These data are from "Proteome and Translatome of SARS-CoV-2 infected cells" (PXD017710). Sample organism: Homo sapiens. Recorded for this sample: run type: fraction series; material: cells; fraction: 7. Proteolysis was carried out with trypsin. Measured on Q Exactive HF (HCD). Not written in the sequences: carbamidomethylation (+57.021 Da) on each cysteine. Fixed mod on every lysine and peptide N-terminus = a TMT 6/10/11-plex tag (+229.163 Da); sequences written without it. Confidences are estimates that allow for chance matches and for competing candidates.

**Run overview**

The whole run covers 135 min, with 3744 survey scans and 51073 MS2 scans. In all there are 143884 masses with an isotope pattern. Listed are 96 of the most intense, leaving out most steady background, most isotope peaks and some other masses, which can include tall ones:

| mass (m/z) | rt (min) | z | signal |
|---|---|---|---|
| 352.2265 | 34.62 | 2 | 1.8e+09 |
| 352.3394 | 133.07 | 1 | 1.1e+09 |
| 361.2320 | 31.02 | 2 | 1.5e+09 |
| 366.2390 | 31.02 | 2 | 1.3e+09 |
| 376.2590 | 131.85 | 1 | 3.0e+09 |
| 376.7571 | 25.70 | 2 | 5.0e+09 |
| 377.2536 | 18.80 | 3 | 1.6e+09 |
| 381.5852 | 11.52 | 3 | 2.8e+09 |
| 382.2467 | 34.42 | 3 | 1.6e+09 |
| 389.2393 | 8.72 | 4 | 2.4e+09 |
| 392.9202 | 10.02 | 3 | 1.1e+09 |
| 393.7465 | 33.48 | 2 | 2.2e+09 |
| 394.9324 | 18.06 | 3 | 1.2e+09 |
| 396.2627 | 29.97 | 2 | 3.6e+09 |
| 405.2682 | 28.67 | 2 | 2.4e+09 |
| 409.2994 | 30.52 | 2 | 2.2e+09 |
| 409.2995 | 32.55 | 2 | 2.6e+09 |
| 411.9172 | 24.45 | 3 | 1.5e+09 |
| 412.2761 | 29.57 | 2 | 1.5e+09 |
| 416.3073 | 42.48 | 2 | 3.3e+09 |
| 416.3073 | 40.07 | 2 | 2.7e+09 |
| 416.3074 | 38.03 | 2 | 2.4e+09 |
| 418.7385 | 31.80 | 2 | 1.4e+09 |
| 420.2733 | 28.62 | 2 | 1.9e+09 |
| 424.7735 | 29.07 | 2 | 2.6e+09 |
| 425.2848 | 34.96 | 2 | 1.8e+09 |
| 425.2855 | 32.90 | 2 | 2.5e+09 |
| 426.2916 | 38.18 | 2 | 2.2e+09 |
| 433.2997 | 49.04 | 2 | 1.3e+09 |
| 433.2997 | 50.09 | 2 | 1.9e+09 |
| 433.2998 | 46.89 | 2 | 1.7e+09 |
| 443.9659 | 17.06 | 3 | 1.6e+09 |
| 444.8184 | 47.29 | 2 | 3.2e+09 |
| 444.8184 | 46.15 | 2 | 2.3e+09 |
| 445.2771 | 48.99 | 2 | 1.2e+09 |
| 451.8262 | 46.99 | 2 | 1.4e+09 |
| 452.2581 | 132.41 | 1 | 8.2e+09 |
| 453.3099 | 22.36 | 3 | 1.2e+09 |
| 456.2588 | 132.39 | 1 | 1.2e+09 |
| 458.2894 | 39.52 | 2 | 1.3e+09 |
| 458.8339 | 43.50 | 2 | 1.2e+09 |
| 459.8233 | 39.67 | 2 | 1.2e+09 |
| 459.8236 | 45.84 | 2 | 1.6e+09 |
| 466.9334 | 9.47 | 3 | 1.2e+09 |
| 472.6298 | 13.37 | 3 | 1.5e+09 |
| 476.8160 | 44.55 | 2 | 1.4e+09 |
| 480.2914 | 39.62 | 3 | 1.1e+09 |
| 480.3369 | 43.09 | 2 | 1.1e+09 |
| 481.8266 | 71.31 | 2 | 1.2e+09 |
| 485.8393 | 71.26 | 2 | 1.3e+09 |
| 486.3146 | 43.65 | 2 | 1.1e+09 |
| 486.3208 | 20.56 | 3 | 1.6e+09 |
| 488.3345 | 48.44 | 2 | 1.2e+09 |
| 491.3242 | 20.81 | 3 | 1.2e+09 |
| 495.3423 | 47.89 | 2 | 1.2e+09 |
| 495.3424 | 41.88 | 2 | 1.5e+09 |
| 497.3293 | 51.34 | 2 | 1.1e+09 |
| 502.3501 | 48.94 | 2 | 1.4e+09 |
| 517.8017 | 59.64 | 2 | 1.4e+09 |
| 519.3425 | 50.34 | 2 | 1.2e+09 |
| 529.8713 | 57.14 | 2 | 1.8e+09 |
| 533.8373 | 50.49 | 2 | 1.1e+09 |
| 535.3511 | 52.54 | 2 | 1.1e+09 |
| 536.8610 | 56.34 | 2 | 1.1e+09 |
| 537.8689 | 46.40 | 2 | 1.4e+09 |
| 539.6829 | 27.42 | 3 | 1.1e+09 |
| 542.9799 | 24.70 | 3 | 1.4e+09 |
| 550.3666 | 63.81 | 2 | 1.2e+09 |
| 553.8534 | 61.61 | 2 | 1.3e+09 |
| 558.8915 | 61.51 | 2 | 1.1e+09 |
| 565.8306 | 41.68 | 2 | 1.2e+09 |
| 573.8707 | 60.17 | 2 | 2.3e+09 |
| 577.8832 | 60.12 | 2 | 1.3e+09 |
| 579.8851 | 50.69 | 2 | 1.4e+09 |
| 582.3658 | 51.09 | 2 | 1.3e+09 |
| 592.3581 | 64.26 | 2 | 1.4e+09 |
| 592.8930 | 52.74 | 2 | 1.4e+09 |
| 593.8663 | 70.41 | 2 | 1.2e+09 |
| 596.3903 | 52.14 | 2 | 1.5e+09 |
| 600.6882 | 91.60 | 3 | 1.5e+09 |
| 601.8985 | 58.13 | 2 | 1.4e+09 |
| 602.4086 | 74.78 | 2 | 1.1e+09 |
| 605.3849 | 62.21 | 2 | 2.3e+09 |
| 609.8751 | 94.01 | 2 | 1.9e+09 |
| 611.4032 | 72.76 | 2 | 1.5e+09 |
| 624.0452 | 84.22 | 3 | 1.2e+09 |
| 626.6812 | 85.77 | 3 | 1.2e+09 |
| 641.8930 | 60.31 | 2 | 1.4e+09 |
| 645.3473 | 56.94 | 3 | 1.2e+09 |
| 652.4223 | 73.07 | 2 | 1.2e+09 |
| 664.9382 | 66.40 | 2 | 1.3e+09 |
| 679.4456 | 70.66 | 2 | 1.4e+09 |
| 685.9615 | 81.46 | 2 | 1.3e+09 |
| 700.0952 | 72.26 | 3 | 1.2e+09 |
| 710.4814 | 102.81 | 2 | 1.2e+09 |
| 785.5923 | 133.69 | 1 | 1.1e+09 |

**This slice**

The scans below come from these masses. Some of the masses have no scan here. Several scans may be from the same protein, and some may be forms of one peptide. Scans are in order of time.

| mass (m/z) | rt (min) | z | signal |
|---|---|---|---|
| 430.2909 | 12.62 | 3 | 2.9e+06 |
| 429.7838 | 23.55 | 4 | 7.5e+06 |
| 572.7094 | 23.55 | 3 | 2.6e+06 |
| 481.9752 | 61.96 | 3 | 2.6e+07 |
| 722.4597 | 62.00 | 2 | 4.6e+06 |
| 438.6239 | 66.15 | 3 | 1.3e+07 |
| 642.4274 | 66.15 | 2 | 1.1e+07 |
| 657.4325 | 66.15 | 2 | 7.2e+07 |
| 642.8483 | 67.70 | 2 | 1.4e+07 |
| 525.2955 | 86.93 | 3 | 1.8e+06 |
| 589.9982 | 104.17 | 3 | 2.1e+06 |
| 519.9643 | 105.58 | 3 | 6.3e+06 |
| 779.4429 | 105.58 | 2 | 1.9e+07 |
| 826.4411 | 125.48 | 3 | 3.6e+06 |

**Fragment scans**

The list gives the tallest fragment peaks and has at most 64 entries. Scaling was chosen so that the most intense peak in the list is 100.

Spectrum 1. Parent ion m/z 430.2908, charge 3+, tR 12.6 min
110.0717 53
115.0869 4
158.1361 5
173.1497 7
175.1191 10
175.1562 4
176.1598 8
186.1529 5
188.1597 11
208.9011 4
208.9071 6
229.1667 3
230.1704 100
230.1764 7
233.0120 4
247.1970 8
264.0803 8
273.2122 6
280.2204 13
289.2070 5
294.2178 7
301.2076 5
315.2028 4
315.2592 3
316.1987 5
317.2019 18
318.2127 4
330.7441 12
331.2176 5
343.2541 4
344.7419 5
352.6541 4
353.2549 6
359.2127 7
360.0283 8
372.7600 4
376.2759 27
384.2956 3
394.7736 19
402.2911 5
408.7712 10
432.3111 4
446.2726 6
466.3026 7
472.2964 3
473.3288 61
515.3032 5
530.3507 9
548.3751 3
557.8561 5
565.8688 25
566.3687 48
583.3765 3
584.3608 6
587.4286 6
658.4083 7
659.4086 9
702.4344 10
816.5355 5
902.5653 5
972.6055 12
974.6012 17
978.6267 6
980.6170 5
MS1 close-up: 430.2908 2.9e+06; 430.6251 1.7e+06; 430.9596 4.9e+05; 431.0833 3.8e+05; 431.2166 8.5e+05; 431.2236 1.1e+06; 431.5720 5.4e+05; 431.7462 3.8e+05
Interpretation: unidentified

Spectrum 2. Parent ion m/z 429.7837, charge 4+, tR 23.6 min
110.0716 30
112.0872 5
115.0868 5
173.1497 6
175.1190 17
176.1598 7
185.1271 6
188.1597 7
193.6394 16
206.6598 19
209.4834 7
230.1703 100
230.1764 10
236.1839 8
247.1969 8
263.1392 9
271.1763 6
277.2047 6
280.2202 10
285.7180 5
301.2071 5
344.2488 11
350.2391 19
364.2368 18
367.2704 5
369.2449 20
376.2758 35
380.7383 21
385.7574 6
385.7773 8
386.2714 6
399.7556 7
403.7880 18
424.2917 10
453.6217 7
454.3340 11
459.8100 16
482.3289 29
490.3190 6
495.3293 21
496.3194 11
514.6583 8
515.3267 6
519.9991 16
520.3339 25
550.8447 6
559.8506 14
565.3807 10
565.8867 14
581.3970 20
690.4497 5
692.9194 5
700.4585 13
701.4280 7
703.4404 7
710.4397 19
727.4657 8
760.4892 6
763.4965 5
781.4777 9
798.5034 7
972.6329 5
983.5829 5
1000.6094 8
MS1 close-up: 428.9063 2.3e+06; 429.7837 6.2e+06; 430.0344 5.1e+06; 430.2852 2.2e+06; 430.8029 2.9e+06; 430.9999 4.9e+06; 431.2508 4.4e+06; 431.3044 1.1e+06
Interpretation: RIVEAANKK, 0.99
From: NADH dehydrogenase [ubiquinone] 1 alpha subcomplex assembly factor 2 (NDUFAF2, Q8N183)
Labelled peaks:
ion	m/z
y1 +K	376.2758
y2++ +K	367.2704
y3++ +N	424.2917
y4++ +A	459.8100
y5++ +A	495.3293
y6++ +E	559.8506
b1 +R	386.2714
b1++	193.6394
b4 +IVE	727.4657
b4++	364.2368
b5 +A	798.5034
b5++	399.7556
b7 +AN	983.5829
y5-NH3	972.6329
y6-H2O++	550.8447
b2-NH3	482.3289
b3-NH3	581.3970
b4-NH3	710.4397
b5-NH3	781.4777
imm(R-NH3)	112.0872
intact tag	230.1703

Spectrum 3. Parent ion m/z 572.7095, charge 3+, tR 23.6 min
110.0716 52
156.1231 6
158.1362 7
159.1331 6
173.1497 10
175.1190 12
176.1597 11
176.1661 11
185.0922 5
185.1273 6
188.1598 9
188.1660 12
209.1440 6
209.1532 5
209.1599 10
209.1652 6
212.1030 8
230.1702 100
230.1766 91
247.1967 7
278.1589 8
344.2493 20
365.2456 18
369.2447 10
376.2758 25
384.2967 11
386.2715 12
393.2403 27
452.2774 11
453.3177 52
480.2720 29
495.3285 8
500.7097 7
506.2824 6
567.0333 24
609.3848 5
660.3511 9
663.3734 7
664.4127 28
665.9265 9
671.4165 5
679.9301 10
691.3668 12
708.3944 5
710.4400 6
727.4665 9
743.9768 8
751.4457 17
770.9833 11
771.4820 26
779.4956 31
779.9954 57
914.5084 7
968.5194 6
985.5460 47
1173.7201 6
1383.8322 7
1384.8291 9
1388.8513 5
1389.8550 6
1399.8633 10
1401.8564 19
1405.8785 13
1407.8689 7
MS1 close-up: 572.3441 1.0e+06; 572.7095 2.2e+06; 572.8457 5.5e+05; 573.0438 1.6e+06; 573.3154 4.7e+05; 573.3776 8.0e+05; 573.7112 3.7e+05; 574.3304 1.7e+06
The same neutral mass as scan 2, in a different charge state and at about the same time. Recurring here: scan 2's b1, b4, y1 and y5++.
Interpretation: RIVEAANKK, 0.90
From: NADH dehydrogenase [ubiquinone] 1 alpha subcomplex assembly factor 2 (NDUFAF2, Q8N183)
Labelled peaks:
ion	m/z
y1 +K	376.2758
y5++	495.3285
y7++ +VE	609.3848
y8++ +I	665.9265
b1 +R	386.2715
b4 +IVE	727.4665
b4-NH3	710.4400
p-NH3+++	567.0333
intact tag	230.1702

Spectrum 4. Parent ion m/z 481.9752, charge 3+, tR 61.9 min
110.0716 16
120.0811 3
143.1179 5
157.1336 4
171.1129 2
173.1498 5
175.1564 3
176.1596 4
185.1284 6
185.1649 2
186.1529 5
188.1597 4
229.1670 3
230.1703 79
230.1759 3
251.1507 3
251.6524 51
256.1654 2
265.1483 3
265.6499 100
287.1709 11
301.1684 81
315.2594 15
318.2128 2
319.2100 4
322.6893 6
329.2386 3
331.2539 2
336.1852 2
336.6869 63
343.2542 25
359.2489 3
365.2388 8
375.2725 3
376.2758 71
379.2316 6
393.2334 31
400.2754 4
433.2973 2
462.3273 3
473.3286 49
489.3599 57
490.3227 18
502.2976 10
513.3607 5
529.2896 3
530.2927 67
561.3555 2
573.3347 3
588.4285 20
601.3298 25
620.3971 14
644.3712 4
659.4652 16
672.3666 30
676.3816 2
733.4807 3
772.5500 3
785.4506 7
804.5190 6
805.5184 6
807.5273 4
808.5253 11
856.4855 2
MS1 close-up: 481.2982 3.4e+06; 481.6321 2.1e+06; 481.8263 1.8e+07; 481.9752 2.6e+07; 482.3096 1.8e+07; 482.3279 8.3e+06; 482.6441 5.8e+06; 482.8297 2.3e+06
Interpretation: YHAALAVLK, 0.99
From: Peroxisomal membrane protein 4 (PXMP4, Q9Y6I8)
Labelled peaks:
ion	m/z
y1 +K	376.2758
y2 +L	489.3599
y3 +V	588.4285
y4 +A	659.4652
y5 +L	772.5500
b1 +Y	393.2334
b2 +H	530.2927
b2++	265.6499
b3 +A	601.3298
b3++	301.1684
b4 +A	672.3666
b4++	336.6869
b5 +L	785.4506
b6 +A	856.4855
y1-NH3	359.2489
a1	365.2388
a2	502.2976
a3	573.3347
a4	644.3712
AV-CO internal	143.1179
AL-CO internal	157.1336
AV internal	171.1129
AL internal	185.1284
AAL internal	256.1654
imm(H)	110.0716
intact tag	230.1703

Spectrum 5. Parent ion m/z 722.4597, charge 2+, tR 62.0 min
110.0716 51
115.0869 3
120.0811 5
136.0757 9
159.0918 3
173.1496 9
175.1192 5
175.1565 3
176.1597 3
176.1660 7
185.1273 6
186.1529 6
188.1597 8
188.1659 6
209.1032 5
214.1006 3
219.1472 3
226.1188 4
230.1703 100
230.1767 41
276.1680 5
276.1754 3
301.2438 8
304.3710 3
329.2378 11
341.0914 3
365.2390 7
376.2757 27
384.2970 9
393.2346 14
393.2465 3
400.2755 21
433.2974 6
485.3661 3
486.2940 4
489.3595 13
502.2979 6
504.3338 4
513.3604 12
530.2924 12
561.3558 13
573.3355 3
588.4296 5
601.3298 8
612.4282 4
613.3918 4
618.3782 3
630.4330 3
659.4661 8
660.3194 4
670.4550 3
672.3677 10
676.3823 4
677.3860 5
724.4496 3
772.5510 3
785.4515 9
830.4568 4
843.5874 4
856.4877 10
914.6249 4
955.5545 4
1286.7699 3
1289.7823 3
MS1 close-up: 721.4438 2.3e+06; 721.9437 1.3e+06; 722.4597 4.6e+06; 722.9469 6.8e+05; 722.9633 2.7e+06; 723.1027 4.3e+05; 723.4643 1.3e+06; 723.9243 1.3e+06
The same neutral mass as scan 4, at another charge and at about the same time. The peaks in common include that scan's b4, b5, b6, y1, y2, y3, y4 and y5.
Interpretation: YHAALAVLK, 0.99
From: Peroxisomal membrane protein 4 (PXMP4, Q9Y6I8)
Labelled peaks:
ion	m/z
y1 +K	376.2757
y2 +L	489.3595
y3 +V	588.4296
y4 +A	659.4661
y5 +L	772.5510
y6 +A	843.5874
y7 +A	914.6249
b1 +Y	393.2346
b2 +H	530.2924
b3 +A	601.3298
b4 +A	672.3677
b5 +L	785.4515
b6 +A	856.4877
b7 +V	955.5545
a1	365.2390
a2	502.2979
a3	573.3355
imm(H)	110.0716
imm(Y)	136.0757
intact tag	230.1703

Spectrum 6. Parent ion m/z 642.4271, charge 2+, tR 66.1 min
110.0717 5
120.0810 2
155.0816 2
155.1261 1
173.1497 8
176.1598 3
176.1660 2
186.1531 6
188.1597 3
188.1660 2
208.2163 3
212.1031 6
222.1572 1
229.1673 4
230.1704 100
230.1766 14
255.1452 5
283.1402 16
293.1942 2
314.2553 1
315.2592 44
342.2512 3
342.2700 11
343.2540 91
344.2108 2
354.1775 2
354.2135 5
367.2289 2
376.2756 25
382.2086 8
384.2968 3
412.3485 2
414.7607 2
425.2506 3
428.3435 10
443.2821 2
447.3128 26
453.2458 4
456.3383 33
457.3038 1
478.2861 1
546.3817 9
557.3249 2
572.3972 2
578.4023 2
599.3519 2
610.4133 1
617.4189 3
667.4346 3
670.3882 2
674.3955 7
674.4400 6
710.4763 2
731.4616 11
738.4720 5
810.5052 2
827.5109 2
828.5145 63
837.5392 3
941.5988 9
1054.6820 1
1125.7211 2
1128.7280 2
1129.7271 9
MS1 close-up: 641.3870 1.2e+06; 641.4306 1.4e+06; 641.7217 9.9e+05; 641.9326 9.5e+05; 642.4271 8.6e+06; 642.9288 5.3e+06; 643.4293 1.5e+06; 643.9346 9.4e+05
Interpretation: LIANPGLK, 0.70
From: VWFA and cache domain-containing protein 1 (CACHD1, Q5VU97), if the peptide is right
Labelled peaks:
ion	m/z
y1 +K	376.2756
y3 +GL	546.3817
y6 +ANP	828.5145
y6++	414.7607
y7 +I	941.5988
b1 +L	343.2540
b2 +I	456.3383
b5 +ANP	738.4720
a1	315.2592
a2	428.3435
a5	710.4763
PG internal	155.0816
NP internal	212.1031
ANP internal	283.1402
NPGL internal	382.2086
intact tag	230.1704

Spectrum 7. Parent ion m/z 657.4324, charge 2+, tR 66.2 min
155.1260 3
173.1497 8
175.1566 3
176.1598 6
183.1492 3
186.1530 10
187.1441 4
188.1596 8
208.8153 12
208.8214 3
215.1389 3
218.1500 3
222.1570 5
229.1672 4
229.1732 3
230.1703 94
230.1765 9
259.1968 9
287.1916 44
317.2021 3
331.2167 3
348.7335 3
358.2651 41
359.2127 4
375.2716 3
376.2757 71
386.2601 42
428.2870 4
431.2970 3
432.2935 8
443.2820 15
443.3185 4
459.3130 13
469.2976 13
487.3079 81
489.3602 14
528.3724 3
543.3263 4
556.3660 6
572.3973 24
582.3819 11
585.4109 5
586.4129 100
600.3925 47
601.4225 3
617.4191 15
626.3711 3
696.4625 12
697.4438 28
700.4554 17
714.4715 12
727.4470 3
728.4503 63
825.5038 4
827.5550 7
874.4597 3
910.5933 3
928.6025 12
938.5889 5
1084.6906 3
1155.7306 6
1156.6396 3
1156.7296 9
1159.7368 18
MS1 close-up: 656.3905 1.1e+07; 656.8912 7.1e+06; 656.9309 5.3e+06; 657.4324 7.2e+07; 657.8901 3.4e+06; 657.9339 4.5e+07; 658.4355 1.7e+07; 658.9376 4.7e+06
Interpretation: GVTIQPLK, 0.99
From: Large ribosomal subunit protein uL15m (MRPL15, Q9P015)
Labelled peaks:
ion	m/z
y1 +K	376.2757
y2 +L	489.3602
y3 +P	586.4129
y4 +Q	714.4715
y5 +I	827.5550
y6 +T	928.6025
b1 +G	287.1916
b2 +V	386.2601
b3 +T	487.3079
b4 +I	600.3925
b5 +Q	728.4503
b6 +P	825.5038
b7 +L	938.5889
y4-H2O	696.4625
y4-NH3	697.4438
y6-H2O	910.5933
b3-H2O	469.2976
b4-H2O	582.3819
a1	259.1968
a2	358.2651
a3	459.3130
a4	572.3973
a5	700.4554
TI-CO internal	187.1441
TI internal	215.1389
intact tag	230.1703

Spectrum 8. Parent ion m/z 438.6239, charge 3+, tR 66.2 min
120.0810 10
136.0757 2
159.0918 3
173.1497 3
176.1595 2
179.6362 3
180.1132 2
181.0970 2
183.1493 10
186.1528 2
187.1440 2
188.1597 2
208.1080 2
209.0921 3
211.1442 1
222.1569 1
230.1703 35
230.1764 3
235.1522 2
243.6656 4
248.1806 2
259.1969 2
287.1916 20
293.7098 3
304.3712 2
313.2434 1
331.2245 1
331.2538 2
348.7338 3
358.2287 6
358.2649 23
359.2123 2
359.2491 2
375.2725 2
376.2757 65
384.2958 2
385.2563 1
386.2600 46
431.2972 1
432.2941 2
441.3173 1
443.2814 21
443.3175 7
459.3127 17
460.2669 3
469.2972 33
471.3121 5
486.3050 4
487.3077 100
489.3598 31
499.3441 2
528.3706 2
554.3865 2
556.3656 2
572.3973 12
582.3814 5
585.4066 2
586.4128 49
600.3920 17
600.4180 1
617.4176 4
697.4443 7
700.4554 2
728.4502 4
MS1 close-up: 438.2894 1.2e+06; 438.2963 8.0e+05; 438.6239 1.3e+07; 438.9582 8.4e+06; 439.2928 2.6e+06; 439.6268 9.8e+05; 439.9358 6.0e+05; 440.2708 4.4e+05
The same neutral mass as scan 7, at another charge and at about the same time. Recurring here: that scan's b1, b2, b3, b4, b5, y1, y2 and y3.
Interpretation: GVTIQPLK, 0.99
From: Large ribosomal subunit protein uL15m (MRPL15, Q9P015)
Labelled peaks:
ion	m/z
y1 +K	376.2757
y2 +L	489.3598
y3 +P	586.4128
y3++	293.7098
b1 +G	287.1916
b2 +V	386.2600
b3 +T	487.3077
b4 +I	600.3920
b5 +Q	728.4502
y1-NH3	359.2491
y4-NH3	697.4443
b3-H2O	469.2972
b4-H2O	582.3814
a1	259.1969
a2	358.2649
a3	459.3127
a4	572.3973
a5	700.4554
PL-CO internal	183.1493
PL internal	211.1442
intact tag	230.1703

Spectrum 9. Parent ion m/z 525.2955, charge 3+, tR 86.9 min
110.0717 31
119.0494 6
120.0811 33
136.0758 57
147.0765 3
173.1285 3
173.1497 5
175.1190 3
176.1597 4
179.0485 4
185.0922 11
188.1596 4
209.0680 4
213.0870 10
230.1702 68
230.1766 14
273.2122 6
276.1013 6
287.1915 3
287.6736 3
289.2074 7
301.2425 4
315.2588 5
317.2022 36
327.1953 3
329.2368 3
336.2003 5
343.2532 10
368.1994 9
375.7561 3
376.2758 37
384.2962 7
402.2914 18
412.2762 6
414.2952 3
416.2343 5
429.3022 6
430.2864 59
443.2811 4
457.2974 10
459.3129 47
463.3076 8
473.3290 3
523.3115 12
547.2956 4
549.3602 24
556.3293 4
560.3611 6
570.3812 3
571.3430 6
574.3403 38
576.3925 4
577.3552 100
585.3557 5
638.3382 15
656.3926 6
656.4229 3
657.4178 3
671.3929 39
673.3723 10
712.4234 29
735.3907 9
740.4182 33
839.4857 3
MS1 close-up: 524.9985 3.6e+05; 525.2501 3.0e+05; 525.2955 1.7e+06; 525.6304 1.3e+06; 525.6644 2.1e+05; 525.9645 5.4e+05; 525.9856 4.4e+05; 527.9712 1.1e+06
Interpretation: SIFYVPDM(ox)K, 0.99
From: Heat shock protein 75 kDa, mitochondrial (TRAP1, Q12931)
Labelled peaks:
ion	m/z
y1 +K	376.2758
y2 +M(ox)	523.3115
y3 +D	638.3382
y4 +P	735.3907
y4++	368.1994
b1 +S	317.2022
b2 +I	430.2864
b3 +F	577.3552
b4 +Y	740.4182
b5 +V	839.4857
y2-CH4SO	459.3129
y3-CH4SO	574.3403
y4-CH4SO	671.3929
y4-CH4SO++	336.2003
b2-H2O	412.2762
a1	289.2074
a2	402.2914
a3	549.3602
a4	712.4234
PD-CO internal	185.0922
PD internal	213.0870
imm(F)	120.0811
imm(Y)	136.0758
intact tag	230.1702

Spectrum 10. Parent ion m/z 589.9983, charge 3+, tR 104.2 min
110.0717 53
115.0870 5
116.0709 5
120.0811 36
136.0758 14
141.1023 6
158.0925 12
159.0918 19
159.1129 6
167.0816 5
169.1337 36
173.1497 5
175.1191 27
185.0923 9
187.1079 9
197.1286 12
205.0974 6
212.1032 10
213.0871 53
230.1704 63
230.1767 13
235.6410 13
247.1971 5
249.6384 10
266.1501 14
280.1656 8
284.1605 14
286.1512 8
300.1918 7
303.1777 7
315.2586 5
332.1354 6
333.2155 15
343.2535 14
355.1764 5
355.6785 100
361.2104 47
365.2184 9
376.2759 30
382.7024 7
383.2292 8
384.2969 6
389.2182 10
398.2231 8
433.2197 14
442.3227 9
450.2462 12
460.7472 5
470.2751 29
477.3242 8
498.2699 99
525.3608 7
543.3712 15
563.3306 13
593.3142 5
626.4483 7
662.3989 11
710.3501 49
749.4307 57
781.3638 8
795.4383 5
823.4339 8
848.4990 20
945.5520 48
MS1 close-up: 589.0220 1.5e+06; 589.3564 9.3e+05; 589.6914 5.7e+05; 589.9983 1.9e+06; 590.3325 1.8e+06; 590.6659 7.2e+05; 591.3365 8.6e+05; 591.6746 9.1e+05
Interpretation: MHPDIPVSVIFGAR, 0.99
From: 1-acylglycerol-3-phosphate O-acyltransferase ABHD5 (ABHD5, Q8WTS1)
Labelled peaks:
ion	m/z
y1 +R	175.1191
y3 +GA	303.1777
y4 +F	450.2462
y5 +I	563.3306
y6 +V	662.3989
y7 +S	749.4307
y8 +V	848.4990
y9 +P	945.5520
b1 +M	361.2104
b2 +H	498.2699
b2++	249.6384
b4 +PD	710.3501
b4++	355.6785
b5 +I	823.4339
b6++ +P	460.7472
y1-NH3	158.0925
y3-NH3	286.1512
y4-NH3	433.2197
a1	333.2155
a2	470.2751
a5	795.4383
VS-CO internal	159.1129
PV-CO internal	169.1337
PD-CO internal	185.0923
VS internal	187.1079
PV internal	197.1286
FG internal	205.0974
PD internal	213.0871
PVS-H2O internal	266.1501
PVS internal	284.1605
SVI internal	300.1918
PVSV internal	383.2292
IFGA internal	389.2182
imm(H)	110.0717
imm(F)	120.0811
intact tag	230.1704

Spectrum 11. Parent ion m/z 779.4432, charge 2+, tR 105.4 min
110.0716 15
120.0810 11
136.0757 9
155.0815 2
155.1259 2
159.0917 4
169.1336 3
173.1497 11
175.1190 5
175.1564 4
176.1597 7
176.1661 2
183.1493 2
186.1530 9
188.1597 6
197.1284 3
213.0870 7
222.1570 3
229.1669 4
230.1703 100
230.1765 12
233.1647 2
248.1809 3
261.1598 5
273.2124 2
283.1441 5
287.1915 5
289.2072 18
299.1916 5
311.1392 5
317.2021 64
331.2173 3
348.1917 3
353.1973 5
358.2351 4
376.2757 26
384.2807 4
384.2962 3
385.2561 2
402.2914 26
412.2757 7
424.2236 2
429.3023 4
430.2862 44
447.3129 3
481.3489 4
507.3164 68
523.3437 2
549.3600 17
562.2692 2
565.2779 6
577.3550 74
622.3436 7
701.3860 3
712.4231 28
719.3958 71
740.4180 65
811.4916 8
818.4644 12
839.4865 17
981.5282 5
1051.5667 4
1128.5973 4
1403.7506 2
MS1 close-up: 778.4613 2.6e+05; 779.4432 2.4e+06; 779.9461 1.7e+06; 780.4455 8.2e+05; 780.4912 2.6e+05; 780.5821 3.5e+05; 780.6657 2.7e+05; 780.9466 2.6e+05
Compared with scan 9, this peptide measures about 15.99 Da lighter. Recurring here: scan 9's b1, b2, b3, b4, b5 and y1. Shifted by that mass: scan 9's y2 to 507.3164, y3 to 622.3436, y4 to 719.3958.
Interpretation: SIFYVPDMK, 0.99
From: Heat shock protein 75 kDa, mitochondrial (TRAP1, Q12931)
Labelled peaks:
ion	m/z
y1 +K	376.2757
y2 +M	507.3164
y3 +D	622.3436
y4 +P	719.3958
y5 +V	818.4644
y6 +Y	981.5282
y7 +F	1128.5973
b1 +S	317.2021
b2 +I	430.2862
b3 +F	577.3550
b4 +Y	740.4180
b5 +V	839.4865
b7 +PD	1051.5667
y4-H2O	701.3860
b2-H2O	412.2757
a1	289.2072
a2	402.2914
a3	549.3600
a4	712.4231
a5	811.4916
VP-CO internal	169.1336
VP internal	197.1284
PD internal	213.0870
IF-CO internal	233.1647
IF internal	261.1598
FY-CO internal	283.1441
FY internal	311.1392
IFY internal	424.2236
imm(F)	120.0810
imm(Y)	136.0757
intact tag	230.1703

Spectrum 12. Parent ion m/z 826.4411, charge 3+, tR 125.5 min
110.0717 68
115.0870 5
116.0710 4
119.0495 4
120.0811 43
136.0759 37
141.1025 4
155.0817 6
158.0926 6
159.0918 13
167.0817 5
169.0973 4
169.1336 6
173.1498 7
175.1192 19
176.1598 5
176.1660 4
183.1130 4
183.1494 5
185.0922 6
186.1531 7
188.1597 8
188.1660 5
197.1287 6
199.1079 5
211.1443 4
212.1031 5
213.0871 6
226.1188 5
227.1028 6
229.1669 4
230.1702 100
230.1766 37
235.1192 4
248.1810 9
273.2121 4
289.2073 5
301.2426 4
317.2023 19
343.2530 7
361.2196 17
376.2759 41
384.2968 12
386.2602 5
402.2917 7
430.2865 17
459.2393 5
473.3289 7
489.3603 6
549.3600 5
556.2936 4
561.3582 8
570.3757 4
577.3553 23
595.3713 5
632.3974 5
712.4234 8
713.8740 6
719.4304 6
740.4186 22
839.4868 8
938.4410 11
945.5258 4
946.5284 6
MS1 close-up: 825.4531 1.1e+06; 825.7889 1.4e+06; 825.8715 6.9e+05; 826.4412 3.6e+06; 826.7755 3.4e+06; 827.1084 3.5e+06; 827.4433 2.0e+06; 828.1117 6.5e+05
Relative to scan 11, this peptide measures about 919.43 Da heavier. The peaks in common include scan 11's b1, b2, b3, b4 and b5.
Interpretation: SIFYVPDMKPSMFDVSR, 0.80
From: Heat shock protein 75 kDa, mitochondrial (TRAP1, Q12931), if the peptide is right
Labelled peaks:
ion	m/z
y1 +R	175.1192
y3 +VS	361.2196
y8	938.4410
y10++ +MK	713.8740
b1 +S	317.2023
b2 +I	430.2865
b3 +F	577.3553
b4 +Y	740.4186
b5 +V	839.4868
y1-NH3	158.0926
a1	289.2073
a2	402.2917
a3	549.3600
a4	712.4234
imm(F)	120.0811
imm(Y)	136.0759
intact tag	230.1702

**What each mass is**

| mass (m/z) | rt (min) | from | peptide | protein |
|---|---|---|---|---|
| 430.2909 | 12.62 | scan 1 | not assigned | - |
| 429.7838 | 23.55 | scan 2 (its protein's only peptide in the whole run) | RIVEAANKK | NDUFAF2 (rests on one peptide) |
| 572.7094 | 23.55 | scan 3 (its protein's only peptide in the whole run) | RIVEAANKK | NDUFAF2 (rests on one peptide) |
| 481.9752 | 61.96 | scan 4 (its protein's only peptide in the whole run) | YHAALAVLK | PXMP4 (rests on one peptide) |
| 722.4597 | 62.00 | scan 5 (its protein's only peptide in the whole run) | YHAALAVLK | PXMP4 (rests on one peptide) |
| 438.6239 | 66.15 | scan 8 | GVTIQPLK | MRPL15 |
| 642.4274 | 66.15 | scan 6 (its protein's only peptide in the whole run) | LIANPGLK (uncertain) | CACHD1, if the peptide is right (rests on one peptide) |
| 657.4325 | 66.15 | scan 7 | GVTIQPLK | MRPL15 |
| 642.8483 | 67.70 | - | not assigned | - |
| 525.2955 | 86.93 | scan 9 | SIFYVPDM(ox)K | TRAP1 |
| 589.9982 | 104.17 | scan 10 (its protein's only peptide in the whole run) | MHPDIPVSVIFGAR | ABHD5 (rests on one peptide) |
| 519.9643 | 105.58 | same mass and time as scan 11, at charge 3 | SIFYVPDMK | TRAP1 |
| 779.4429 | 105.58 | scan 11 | SIFYVPDMK | TRAP1 |
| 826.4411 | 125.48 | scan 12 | SIFYVPDMKPSMFDVSR (uncertain) | TRAP1, if the peptide is right |